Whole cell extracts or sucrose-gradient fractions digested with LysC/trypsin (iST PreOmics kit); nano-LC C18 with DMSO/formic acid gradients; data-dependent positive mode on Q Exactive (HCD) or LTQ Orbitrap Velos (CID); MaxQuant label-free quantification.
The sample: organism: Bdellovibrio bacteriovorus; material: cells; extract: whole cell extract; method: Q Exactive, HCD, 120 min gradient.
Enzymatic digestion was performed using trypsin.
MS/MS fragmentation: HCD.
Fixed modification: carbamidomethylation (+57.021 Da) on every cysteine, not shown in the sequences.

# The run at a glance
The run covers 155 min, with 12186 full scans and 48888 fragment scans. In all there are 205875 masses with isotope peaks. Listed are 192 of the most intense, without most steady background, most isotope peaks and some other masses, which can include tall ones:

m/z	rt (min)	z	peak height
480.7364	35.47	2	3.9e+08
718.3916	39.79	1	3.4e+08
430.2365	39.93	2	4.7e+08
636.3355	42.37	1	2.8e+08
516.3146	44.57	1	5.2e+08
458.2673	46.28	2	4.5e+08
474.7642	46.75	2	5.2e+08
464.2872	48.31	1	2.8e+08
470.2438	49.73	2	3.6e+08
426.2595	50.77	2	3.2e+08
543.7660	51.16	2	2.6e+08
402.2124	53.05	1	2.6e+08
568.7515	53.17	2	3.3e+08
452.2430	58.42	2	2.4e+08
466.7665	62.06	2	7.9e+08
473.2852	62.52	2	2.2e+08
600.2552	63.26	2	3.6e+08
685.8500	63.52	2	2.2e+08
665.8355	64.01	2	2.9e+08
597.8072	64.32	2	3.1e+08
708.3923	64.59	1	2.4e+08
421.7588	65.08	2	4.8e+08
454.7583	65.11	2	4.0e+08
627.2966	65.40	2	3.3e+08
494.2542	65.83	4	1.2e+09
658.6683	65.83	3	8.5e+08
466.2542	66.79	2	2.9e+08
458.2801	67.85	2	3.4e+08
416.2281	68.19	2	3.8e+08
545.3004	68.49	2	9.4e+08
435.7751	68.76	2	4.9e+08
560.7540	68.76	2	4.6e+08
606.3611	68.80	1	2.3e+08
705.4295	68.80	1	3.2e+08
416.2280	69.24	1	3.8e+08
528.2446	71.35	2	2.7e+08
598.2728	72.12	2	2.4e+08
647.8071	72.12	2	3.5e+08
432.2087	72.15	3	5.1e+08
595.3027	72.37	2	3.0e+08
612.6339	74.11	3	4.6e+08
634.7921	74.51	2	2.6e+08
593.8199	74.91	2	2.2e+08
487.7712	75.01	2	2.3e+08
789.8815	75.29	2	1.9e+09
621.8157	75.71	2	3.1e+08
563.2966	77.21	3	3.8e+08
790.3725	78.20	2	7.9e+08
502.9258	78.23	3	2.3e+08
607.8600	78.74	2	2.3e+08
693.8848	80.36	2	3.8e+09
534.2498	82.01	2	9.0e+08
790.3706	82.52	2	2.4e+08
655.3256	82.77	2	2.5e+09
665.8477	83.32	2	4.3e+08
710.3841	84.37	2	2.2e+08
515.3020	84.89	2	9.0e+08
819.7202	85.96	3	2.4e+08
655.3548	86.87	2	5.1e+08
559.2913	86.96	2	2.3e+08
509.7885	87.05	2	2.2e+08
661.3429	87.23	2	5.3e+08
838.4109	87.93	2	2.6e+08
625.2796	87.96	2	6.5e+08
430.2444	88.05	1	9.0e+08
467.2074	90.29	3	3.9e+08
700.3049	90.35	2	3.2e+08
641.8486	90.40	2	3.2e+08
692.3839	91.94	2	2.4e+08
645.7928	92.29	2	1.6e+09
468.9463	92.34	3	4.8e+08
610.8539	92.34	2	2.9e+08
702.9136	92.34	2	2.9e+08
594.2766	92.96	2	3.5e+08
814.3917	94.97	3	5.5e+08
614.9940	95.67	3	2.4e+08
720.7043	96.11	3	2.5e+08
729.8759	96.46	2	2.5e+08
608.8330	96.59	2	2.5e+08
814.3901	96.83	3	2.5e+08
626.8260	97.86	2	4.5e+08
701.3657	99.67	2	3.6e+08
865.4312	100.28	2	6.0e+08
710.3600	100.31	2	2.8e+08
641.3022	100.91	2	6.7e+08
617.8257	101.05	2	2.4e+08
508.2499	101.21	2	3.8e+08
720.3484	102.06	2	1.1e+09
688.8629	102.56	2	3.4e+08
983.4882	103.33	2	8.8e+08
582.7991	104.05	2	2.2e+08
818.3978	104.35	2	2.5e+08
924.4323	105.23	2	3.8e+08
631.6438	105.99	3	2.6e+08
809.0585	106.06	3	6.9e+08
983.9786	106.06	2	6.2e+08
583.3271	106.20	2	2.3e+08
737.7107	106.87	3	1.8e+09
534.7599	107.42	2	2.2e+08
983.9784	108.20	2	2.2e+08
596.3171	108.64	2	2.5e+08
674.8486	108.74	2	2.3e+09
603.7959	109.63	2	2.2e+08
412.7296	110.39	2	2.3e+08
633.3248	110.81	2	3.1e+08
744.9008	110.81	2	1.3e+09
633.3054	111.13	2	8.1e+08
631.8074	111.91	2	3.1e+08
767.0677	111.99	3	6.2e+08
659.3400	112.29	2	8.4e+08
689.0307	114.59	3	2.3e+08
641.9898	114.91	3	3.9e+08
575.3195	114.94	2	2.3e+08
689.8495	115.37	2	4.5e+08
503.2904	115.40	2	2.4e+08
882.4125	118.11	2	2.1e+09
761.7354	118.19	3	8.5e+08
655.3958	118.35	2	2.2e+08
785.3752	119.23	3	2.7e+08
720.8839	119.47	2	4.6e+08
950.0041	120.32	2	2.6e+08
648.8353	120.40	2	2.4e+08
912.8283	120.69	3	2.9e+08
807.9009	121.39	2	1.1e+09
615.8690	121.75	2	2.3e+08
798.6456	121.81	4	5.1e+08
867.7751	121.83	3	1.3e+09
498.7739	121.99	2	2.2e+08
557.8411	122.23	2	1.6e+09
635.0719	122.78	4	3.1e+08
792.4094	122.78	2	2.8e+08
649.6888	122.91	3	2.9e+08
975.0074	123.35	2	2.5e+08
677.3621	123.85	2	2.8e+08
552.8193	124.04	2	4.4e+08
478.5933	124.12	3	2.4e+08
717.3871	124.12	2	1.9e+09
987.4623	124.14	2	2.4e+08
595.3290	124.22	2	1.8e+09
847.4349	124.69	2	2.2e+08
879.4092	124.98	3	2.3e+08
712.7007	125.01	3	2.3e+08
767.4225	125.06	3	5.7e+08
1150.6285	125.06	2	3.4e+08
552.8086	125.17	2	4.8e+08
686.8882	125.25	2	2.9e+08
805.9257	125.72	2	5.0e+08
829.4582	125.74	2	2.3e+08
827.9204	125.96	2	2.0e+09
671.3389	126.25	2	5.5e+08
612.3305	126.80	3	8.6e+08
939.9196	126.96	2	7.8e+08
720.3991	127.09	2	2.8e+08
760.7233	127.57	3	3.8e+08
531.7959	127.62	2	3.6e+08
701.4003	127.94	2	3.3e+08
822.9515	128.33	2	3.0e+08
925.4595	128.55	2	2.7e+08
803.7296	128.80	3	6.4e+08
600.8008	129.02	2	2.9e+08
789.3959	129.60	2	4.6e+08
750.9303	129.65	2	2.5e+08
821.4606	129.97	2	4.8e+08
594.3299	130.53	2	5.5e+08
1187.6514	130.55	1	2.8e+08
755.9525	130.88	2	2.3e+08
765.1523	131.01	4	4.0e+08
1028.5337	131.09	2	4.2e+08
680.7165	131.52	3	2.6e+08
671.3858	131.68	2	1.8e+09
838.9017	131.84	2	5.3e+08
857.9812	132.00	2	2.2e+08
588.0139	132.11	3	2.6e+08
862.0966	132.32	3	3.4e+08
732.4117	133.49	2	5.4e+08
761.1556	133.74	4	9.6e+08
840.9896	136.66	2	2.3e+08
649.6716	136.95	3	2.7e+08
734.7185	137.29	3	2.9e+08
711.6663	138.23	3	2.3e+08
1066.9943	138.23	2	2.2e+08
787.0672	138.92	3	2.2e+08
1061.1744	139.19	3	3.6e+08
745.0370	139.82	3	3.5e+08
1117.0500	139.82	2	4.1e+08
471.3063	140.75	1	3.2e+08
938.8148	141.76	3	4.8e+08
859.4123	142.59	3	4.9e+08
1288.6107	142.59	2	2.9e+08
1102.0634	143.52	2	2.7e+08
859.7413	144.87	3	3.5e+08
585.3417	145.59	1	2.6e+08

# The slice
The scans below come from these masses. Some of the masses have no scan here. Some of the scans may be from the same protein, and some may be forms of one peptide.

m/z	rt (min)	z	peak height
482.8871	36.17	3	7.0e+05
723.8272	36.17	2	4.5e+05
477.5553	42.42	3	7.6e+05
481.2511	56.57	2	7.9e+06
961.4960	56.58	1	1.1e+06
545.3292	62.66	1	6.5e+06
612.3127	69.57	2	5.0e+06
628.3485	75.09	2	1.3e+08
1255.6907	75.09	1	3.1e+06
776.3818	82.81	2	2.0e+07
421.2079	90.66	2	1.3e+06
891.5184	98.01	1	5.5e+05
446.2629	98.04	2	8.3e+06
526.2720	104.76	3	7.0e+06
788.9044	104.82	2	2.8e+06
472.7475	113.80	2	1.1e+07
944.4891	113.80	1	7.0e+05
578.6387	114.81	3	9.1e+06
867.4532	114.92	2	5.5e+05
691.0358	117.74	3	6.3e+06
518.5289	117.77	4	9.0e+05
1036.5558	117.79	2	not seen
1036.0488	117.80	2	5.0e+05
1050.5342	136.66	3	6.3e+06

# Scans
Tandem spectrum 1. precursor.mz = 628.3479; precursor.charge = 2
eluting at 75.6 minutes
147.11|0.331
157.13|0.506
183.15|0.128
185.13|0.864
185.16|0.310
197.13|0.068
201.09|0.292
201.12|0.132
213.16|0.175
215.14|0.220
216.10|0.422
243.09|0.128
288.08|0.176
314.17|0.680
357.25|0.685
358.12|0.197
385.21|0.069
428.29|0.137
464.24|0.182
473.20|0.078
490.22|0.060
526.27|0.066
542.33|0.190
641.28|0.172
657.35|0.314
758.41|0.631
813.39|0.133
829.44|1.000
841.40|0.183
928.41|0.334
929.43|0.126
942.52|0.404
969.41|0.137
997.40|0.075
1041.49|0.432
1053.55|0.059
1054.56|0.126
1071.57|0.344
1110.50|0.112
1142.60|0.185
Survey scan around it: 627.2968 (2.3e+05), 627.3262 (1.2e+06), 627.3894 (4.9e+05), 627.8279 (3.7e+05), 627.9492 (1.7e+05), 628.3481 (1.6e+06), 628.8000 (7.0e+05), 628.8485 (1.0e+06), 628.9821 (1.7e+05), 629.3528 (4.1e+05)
Interpretation: IAEIATDNAPIK - 99%
Annotated peaks:
147.11 → y(1)
157.13 → a(2)
185.13 → b(2)
201.09 → int AE
314.17 → b(3)
357.25 → y(3)
385.21 → int AEIA
428.29 → y(4)
542.33 → y(5)
657.35 → y(6)
758.41 → y(7)
829.44 → y(8)
942.52 → y(9)
1053.55 → y(10)-H2O
1071.57 → y(10)
1142.60 → y(11)

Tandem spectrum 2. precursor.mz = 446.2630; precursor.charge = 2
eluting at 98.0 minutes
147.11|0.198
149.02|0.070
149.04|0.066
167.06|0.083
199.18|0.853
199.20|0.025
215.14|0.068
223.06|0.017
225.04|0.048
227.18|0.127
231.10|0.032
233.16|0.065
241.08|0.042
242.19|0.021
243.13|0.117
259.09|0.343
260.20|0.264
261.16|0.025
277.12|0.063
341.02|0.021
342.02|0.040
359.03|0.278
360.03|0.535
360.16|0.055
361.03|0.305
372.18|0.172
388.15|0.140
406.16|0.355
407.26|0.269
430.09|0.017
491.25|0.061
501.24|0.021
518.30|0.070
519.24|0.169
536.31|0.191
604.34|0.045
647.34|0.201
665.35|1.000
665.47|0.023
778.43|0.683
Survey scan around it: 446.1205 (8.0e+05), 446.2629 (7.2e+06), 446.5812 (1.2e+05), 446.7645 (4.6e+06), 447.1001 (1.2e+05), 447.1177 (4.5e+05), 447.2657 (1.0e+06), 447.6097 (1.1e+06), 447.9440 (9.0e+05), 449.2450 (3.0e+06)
Interpretation: IIEEFLK - 95%
Annotated peaks:
147.11 → y(1)
199.18 → a(2)
215.14 → int IE-CO
227.18 → b(2)
231.10 → int EE-CO
233.16 → int FL-CO
241.08 → int EE-H2O
242.19 → y(2)-H2O
243.13 → int IE
259.09 → int EE
260.20 → y(2)
261.16 → int FL
277.12 → int EF
372.18 → int IEE
388.15 → int EEF-H2O
406.16 → int EEF
407.26 → y(3)
518.30 → y(4)-H2O
519.24 → int IEEF
536.31 → y(4)
647.34 → y(5)-H2O
665.35 → y(5)
778.43 → y(6)

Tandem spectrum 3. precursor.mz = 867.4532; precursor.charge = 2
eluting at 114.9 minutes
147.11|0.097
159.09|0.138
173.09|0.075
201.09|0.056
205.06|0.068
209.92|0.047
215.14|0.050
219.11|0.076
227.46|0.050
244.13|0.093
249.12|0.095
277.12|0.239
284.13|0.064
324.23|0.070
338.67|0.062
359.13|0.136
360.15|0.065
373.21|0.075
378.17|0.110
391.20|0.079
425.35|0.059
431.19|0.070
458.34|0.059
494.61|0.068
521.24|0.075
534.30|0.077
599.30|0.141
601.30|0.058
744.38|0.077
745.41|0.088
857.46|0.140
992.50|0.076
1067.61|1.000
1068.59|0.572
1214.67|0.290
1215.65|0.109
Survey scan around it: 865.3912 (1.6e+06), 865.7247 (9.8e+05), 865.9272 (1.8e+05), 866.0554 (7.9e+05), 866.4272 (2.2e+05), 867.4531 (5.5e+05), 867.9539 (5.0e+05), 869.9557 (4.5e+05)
Interpretation: FETAAFPIIQNFHAK - 99%
Annotated peaks:
147.11 → y(1)
173.09 → int TA
219.11 → int AF
244.13 → int TAA
249.12 → a(2)
277.12 → b(2)
324.23 → int PII
378.17 → b(3)
391.20 → int TAAF
431.19 → b(4)-H2O
534.30 → y(9)²⁺
744.38 → y(6)
857.46 → y(7)
1067.61 → y(9)
1214.67 → y(10)

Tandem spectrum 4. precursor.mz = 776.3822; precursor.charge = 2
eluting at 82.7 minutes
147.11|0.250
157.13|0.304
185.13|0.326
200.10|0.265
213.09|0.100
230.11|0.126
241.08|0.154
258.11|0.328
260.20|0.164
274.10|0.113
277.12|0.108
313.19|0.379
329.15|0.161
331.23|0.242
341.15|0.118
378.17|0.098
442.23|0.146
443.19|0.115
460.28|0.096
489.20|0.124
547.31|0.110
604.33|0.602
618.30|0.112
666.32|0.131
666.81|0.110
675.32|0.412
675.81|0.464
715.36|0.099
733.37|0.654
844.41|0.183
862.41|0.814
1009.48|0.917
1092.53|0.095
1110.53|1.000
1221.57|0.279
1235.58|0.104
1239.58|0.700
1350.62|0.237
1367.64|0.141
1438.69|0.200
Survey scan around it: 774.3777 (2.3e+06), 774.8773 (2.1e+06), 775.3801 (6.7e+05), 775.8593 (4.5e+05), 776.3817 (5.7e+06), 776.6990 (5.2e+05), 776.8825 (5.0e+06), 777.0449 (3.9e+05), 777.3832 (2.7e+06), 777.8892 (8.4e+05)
Interpretation: IAQETFEEGSEALK - 99%
Annotated peaks:
147.11 → y(1)
157.13 → a(2)
185.13 → b(2)
200.10 → int AQ
230.11 → int QE-CO
258.11 → int QE
260.20 → y(2)
274.10 → int EGS
277.12 → int FE
313.19 → b(3)
329.15 → int AQE
331.23 → y(3)
378.17 → int ETF
442.23 → b(4)
460.28 → y(4)
547.31 → y(5)
604.33 → y(6)
675.32 → y(12)-H2O²⁺
675.81 → y(12)-NH3²⁺
715.36 → y(7)-H2O
733.37 → y(7)
844.41 → y(8)-H2O
862.41 → y(8)
1009.48 → y(9)
1092.53 → y(10)-H2O
1110.53 → y(10)
1221.57 → y(11)-H2O
1239.58 → y(11)
1350.62 → y(12)-NH3
1367.64 → y(12)

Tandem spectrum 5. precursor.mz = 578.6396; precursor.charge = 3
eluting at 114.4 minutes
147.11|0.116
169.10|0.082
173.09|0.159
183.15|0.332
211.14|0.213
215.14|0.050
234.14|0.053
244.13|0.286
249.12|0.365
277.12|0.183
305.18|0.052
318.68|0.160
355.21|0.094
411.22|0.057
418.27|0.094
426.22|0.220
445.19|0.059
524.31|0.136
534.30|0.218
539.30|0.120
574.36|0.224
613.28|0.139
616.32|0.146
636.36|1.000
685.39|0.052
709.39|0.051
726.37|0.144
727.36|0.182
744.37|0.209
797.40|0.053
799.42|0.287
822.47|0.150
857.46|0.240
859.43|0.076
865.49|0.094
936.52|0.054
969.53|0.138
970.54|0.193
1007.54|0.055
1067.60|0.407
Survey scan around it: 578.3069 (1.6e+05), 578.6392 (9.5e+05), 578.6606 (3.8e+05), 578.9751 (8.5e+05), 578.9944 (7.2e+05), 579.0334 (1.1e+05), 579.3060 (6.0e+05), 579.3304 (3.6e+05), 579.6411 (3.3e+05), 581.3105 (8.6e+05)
The same neutral mass as scan 3, in a different charge state and at about the same time. The peaks in common include that scan's b(2), y(1), y(6), y(7), y(9) and y(9)²⁺.
Interpretation: FETAAFPIIQNFHAK - 99%
Annotated peaks:
147.11 → y(1)
244.13 → int TAA
249.12 → a(2)
277.12 → b(2)
355.21 → y(3)
534.30 → y(9)²⁺
616.32 → y(5)
727.36 → y(6)-NH3
744.37 → y(6)
857.46 → y(7)
859.43 → b(8)-H2O
970.54 → y(8)
1067.60 → y(9)
Likely co-fragmented peptide: LPLAEIQGLYPIHNR, 3+, precursor 578.66. Ions: b(2) 211.14, b(5) 524.31, y(4) 539.30, y(5) 636.36, y(6) 799.42, b(8) 822.47, y(8) 969.53

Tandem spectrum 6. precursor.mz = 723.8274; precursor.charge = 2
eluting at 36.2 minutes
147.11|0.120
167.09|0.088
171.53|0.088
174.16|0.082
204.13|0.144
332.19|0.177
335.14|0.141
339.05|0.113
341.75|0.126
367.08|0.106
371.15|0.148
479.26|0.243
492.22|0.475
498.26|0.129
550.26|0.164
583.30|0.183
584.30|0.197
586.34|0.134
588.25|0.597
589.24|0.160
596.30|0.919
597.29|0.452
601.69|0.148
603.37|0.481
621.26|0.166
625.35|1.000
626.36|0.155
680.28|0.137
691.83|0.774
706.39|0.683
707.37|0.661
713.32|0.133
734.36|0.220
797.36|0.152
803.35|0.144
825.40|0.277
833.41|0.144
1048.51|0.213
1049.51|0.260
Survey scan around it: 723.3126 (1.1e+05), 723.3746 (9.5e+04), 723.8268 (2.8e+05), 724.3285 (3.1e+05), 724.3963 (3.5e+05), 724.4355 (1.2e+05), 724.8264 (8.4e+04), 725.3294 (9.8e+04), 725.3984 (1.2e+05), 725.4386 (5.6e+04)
Interpretation: GM[+15.9949]GHSQVIECGAGK - 99%
Annotated peaks:
147.11 → y(1)
204.13 → y(2)
332.19 → y(4)
335.14 → b(4)-CH4SO
492.22 → y(5)
621.26 → y(6)
691.83 → parent-CH4SO²⁺
713.32 → b(7)
734.36 → y(7)
833.41 → y(8)
1048.51 → y(10)
1049.51 → y(10) iso1

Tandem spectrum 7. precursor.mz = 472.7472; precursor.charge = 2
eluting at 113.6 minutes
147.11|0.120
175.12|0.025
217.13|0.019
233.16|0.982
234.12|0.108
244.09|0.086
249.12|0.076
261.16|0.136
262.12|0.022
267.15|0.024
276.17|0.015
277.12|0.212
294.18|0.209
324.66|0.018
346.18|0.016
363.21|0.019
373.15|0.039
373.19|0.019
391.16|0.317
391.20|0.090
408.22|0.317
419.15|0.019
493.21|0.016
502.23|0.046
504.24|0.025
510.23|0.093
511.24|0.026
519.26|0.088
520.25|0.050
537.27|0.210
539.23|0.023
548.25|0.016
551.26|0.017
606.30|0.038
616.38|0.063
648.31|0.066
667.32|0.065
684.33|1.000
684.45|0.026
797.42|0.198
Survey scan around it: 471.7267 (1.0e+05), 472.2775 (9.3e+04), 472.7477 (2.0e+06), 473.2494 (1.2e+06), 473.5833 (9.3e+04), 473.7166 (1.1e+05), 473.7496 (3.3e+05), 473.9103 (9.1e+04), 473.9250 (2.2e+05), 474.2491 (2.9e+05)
Interpretation: FLFENFK - 99%
Annotated peaks:
147.11 → y(1)
233.16 → a(2)
234.12 → int NF-CO
244.09 → int EN
249.12 → int FE-CO
261.16 → b(2)
262.12 → int NF
276.17 → y(2)-H2O
277.12 → int FE
294.18 → y(2)
391.20 → y(3)-NH3
408.22 → b(3)
504.24 → int LFEN
519.26 → b(4)-H2O
537.27 → b(4)
684.33 → y(5)
797.42 → y(6)

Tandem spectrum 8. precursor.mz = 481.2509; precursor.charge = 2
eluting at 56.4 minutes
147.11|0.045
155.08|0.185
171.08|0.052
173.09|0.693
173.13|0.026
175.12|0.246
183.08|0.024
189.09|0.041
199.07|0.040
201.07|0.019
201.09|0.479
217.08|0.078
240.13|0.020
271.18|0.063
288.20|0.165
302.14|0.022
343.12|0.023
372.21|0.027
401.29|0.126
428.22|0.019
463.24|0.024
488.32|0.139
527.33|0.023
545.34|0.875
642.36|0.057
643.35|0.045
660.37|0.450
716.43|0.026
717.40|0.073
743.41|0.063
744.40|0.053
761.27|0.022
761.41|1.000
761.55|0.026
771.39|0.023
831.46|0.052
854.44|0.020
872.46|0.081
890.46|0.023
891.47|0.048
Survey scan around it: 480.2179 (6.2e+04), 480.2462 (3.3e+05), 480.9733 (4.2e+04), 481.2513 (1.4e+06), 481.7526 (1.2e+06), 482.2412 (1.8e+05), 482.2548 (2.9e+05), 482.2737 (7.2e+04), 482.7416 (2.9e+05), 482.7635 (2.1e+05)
Interpretation: AETDGSILR - 99%
Annotated peaks:
173.09 → a(2)
175.12 → y(1)
183.08 → b(2)-H2O
189.09 → int TD-CO
199.07 → int TD-H2O
201.09 → b(2)
217.08 → int TD
271.18 → y(2)-NH3
288.20 → y(2)
302.14 → b(3)
372.21 → y(7)-H2O²⁺
401.29 → y(3)
488.32 → y(4)
527.33 → y(5)-H2O
545.34 → y(5)
642.36 → y(6)-H2O
643.35 → y(6)-NH3
660.37 → y(6)
743.41 → y(7)-H2O
761.41 → y(7)
890.46 → y(8)

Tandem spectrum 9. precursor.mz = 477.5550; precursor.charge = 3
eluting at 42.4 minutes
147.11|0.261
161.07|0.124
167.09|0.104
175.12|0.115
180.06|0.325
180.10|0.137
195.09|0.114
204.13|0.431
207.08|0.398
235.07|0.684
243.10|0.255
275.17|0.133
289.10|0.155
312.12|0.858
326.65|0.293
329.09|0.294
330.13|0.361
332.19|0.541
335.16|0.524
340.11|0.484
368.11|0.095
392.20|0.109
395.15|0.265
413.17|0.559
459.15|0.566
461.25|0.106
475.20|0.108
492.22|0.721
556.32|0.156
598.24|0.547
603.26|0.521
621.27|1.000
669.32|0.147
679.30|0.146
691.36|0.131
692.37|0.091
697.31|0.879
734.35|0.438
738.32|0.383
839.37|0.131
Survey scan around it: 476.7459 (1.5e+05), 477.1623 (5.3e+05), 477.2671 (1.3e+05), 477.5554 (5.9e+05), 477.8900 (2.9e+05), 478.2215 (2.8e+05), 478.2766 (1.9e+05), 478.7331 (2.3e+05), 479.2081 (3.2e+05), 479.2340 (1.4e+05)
Against scan 6, the neutral mass is about 16.00 Da lighter. Shared peaks include that scan's y(1), y(2), y(4), y(5), y(6) and y(7). Moved by the same mass: that scan's b(7) to 697.31.
Interpretation: GMGHSQVIECGAGK - 99%
Annotated peaks:
147.11 → y(1)
161.07 → a(2)
167.09 → int GH-CO
195.09 → int GH
204.13 → y(2)
275.17 → y(3)
289.10 → int CGA
332.19 → y(4)
475.20 → y(5)-NH3
492.22 → y(5)
598.24 → b(6)
603.26 → y(6)-H2O
621.27 → y(6)
679.30 → b(7)-H2O
697.31 → b(7)
734.35 → y(7)

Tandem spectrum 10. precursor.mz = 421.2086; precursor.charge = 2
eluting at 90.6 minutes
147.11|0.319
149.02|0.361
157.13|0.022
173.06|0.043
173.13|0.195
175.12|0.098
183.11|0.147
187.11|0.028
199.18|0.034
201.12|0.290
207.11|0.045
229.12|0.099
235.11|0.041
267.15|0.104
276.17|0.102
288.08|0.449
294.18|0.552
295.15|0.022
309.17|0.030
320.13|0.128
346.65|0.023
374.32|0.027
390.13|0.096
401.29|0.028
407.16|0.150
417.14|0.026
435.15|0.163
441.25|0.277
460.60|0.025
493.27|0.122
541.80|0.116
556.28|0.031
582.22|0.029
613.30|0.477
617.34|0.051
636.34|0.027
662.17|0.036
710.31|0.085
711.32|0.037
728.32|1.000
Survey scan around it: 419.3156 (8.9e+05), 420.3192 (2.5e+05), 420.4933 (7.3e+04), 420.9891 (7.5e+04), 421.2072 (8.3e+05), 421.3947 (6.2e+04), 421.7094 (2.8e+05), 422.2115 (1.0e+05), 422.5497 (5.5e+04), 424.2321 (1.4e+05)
Interpretation: IDGDFFK - 99%
Annotated peaks:
147.11 → y(1)
173.06 → int DG
201.12 → a(2)
229.12 → b(2)
276.17 → y(2)-H2O
288.08 → int DGD
294.18 → y(2)
320.13 → int GDF
435.15 → int DGDF
441.25 → y(3)
556.28 → y(4)
613.30 → y(5)
728.32 → y(6)

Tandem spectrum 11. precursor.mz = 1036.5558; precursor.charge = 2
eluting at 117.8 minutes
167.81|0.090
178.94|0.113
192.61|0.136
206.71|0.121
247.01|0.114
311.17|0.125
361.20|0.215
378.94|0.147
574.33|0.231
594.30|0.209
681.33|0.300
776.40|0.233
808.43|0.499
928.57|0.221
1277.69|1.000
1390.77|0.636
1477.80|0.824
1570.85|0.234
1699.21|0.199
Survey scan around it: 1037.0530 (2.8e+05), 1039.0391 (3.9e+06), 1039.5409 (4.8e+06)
Interpretation: ASVAAGHSIGEYAALVAAGVTR isolated at M+1 - 60%
Annotated peaks:
311.17 → b(4)-H2O
574.33 → y(6)
594.30 → b(7)
681.33 → b(8)
776.40 → b(9)-H2O
928.57 → y(10)
1277.69 → y(13)
1390.77 → y(14)
1477.80 → y(15)

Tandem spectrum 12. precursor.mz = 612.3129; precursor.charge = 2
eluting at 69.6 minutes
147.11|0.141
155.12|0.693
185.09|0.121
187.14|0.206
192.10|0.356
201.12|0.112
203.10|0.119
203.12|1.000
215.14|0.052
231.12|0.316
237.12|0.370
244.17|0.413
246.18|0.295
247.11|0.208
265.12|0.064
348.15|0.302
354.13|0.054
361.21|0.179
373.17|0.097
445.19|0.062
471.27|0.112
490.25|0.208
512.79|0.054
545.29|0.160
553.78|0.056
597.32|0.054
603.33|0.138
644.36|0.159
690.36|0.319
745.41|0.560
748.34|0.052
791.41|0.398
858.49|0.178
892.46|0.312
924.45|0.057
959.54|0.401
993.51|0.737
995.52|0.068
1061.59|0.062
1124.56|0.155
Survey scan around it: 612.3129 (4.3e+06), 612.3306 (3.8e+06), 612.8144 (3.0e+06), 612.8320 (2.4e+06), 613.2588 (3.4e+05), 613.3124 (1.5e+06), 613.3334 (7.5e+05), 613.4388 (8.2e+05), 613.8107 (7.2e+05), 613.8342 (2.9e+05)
Interpretation: VMTTTSIEDVK - 99%
Annotated peaks:
147.11 → y(1)
185.09 → int TT-H2O
201.12 → int SI
203.10 → int TT
203.12 → a(2)
231.12 → b(2)
246.18 → y(2)
361.21 → y(3)
445.19 → int SIED
490.25 → y(4)
553.78 → y(10)-H2O²⁺
603.33 → y(5)
690.36 → y(6)
791.41 → y(7)
892.46 → y(8)
993.51 → y(9)
1124.56 → y(10)

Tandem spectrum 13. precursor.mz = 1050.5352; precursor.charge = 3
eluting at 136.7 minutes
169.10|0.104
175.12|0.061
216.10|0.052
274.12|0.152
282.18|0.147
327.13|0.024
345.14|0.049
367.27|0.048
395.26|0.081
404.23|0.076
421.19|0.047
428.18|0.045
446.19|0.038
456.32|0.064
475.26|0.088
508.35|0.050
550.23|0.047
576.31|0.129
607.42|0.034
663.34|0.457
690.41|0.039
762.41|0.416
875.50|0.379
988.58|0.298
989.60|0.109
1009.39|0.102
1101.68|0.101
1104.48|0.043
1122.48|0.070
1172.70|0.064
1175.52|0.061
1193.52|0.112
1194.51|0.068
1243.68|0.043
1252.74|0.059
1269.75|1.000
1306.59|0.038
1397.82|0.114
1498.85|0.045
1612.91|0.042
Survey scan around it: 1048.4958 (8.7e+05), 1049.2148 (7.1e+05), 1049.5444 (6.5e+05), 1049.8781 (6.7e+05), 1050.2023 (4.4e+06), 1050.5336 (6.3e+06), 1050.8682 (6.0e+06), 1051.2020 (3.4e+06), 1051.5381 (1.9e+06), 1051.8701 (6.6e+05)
Interpretation: LCFEGSEADLALTENTQPALLLVSTATQR isolated at M+1 - 99%
Annotated peaks:
169.10 → int PA
175.12 → y(1)
216.10 → int NT
274.12 → b(2)
282.18 → int PAL
327.13 → int TEN-H2O
345.14 → int TEN
395.26 → int PALL
404.23 → y(3)
421.19 → b(3)
446.19 → int TENT
475.26 → y(4)
508.35 → int PALLL
550.23 → b(4)
576.31 → y(5)
607.42 → int PALLLV
663.34 → y(6)
690.41 → y(13)-H2O²⁺
762.41 → y(7)
875.50 → y(8)
988.58 → y(9)
1009.39 → b(9)
1122.48 → b(10)
1172.70 → y(11)
1193.52 → b(11)
1269.75 → y(12)
1306.59 → b(12)
1397.82 → y(13)
1498.85 → y(14)
1612.91 → y(15)

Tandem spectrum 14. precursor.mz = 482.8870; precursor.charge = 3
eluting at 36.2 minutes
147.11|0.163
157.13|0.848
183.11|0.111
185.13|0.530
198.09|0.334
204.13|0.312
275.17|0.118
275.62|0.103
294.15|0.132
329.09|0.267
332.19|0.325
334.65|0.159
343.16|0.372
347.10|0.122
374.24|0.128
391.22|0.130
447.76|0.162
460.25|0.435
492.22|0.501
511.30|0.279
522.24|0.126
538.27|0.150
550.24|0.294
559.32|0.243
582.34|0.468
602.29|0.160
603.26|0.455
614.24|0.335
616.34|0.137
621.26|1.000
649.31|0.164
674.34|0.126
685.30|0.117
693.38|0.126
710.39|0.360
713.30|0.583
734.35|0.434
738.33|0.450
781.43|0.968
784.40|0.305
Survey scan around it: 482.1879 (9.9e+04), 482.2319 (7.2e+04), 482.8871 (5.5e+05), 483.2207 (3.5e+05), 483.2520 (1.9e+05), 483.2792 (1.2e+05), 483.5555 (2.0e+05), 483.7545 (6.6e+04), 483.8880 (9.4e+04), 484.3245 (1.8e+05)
The same neutral mass as scan 6, in a different charge state and at about the same time. The peaks in common include that scan's b(7), y(1), y(2), y(4), y(5), y(6) and y(7).
Interpretation: GM[+15.9949]GHSQVIECGAGK - 99%
Annotated peaks:
147.11 → y(1)
198.09 → b(3)-CH4SO
204.13 → y(2)
275.17 → y(3)
329.09 → int ECG-H2O
332.19 → y(4)
347.10 → int ECG
492.22 → y(5)
550.24 → b(6)-CH4SO
603.26 → y(6)-H2O
614.24 → b(6)
621.26 → y(6)
685.30 → a(7)
713.30 → b(7)
734.35 → y(7)
Likely co-fragmented peptide: ALAQAHNLK, 2+, precursor 483.28. Ions: b(2) 185.13, y(3) 374.24, y(4) 511.30, y(5) 582.34, y(6) 710.39, y(7) 781.43

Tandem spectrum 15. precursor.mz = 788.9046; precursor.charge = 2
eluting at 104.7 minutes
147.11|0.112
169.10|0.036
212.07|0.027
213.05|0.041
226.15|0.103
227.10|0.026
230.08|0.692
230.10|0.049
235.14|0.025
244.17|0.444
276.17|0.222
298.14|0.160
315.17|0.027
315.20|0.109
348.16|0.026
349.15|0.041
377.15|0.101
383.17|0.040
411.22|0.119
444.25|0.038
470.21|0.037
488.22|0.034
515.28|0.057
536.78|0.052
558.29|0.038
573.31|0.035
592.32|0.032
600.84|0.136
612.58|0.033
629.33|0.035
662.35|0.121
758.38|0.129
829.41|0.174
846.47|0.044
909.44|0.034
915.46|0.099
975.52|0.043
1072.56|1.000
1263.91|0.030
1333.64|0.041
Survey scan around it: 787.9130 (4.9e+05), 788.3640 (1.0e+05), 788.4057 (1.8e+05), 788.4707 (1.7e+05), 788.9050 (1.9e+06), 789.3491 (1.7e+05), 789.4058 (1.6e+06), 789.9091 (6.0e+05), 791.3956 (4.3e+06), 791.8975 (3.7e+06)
Interpretation: DNFKPEAIFAEAPK - 99%
Annotated peaks:
147.11 → y(1)
169.10 → int AP
212.07 → b(2)-H2O
213.05 → b(2)-NH3
226.15 → y(2)-H2O
227.10 → int PE
230.08 → b(2)
244.17 → y(2)
276.17 → int FK
298.14 → int PEA
315.20 → y(3)
348.16 → int FAE
349.15 → a(3)
377.15 → b(3)
411.22 → int PEAI
444.25 → y(4)
488.22 → b(4)-NH3
515.28 → y(5)
536.78 → y(10)²⁺
558.29 → int PEAIF
592.32 → y(11)-NH3²⁺
600.84 → y(11)²⁺
629.33 → int PEAIFA
662.35 → y(6)
846.47 → y(8)
915.46 → b(8)
975.52 → y(9)
1072.56 → y(10)
1333.64 → b(12)

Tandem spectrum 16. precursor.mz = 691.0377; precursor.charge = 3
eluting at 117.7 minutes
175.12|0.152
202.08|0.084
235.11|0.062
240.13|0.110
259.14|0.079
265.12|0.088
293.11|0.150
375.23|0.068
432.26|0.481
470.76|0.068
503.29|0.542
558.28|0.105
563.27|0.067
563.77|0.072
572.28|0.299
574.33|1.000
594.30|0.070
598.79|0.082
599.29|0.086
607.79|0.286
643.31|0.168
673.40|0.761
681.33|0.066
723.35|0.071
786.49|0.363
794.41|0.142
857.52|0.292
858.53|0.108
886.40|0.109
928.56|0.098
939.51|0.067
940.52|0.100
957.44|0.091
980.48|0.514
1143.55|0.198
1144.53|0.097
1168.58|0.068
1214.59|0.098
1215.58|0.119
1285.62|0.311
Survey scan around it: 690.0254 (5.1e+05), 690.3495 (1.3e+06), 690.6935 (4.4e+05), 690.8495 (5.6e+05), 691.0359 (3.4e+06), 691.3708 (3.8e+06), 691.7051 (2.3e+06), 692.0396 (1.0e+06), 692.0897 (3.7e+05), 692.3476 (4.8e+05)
Interpretation: ASVAAGHSIGEYAALVAAGVTR - 99%
Annotated peaks:
175.12 → y(1)
235.11 → int YA
240.13 → b(3)-H2O
259.14 → y(2)-NH3
265.12 → int EY-CO
293.11 → int EY
375.23 → y(3)
432.26 → y(4)
503.29 → y(5)
563.27 → b(12)-H2O²⁺
563.77 → b(12)-H2O²⁺ iso1
572.28 → b(12)²⁺
574.33 → y(6)
594.30 → b(7)
598.79 → b(13)-H2O²⁺
599.29 → b(13)-H2O²⁺ iso1
607.79 → b(13)²⁺
643.31 → b(14)²⁺
673.40 → y(7)
681.33 → b(8)
786.49 → y(8)
794.41 → b(9)
857.52 → y(9)
928.56 → y(10)
980.48 → b(11)
1143.55 → b(12)
1214.59 → b(13)
1215.58 → b(13) iso1
1285.62 → b(14)

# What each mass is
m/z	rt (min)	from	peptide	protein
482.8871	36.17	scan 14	GM[+15.9949]GHSQVIECGAGK	fabD
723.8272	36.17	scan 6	GM[+15.9949]GHSQVIECGAGK	fabD
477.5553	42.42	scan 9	GMGHSQVIECGAGK	fabD
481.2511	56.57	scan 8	AETDGSILR	fabD
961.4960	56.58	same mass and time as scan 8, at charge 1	AETDGSILR	fabD
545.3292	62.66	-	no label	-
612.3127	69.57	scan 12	VMTTTSIEDVK	fabD
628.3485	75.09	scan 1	IAEIATDNAPIK	2-methylcitrate dehydratase (Q6MKA6)
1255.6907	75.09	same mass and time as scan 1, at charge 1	IAEIATDNAPIK	2-methylcitrate dehydratase (Q6MKA6)
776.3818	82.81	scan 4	IAQETFEEGSEALK	fabD
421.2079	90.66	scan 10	IDGDFFK	fabD
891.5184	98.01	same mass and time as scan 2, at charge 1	IIEEFLK	fabD
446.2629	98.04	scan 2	IIEEFLK	fabD
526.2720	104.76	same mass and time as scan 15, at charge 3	DNFKPEAIFAEAPK	fabD
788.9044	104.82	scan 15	DNFKPEAIFAEAPK	fabD
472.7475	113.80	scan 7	FLFENFK	fabD
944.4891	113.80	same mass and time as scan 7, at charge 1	FLFENFK	fabD
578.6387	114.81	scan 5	FETAAFPIIQNFHAK	fabD
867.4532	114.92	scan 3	FETAAFPIIQNFHAK	fabD
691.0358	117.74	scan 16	ASVAAGHSIGEYAALVAAGVTR	fabD
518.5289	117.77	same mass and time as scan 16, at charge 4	ASVAAGHSIGEYAALVAAGVTR	fabD
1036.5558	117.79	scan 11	ASVAAGHSIGEYAALVAAGVTR isolated at M+1 (uncertain)	fabD, if the peptide is right
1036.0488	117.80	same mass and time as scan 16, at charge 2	ASVAAGHSIGEYAALVAAGVTR	fabD
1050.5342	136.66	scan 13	LCFEGSEADLALTENTQPALLLVSTATQR isolated at M+1	fabD

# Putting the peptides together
- Scans 2, 3, 4, 5, 6, 7, 8, 9, 10, 12, 13, 14, 15 and 16: 11 peptides of Malonyl CoA-acyl carrier protein transacylase (fabD, Q6MLJ6). These scans cover residues 19-39, 45-73, 83-104, 182-195, 229-252, 274-287 and 296-320 of its 324 residues. Scan 11 may belong here too.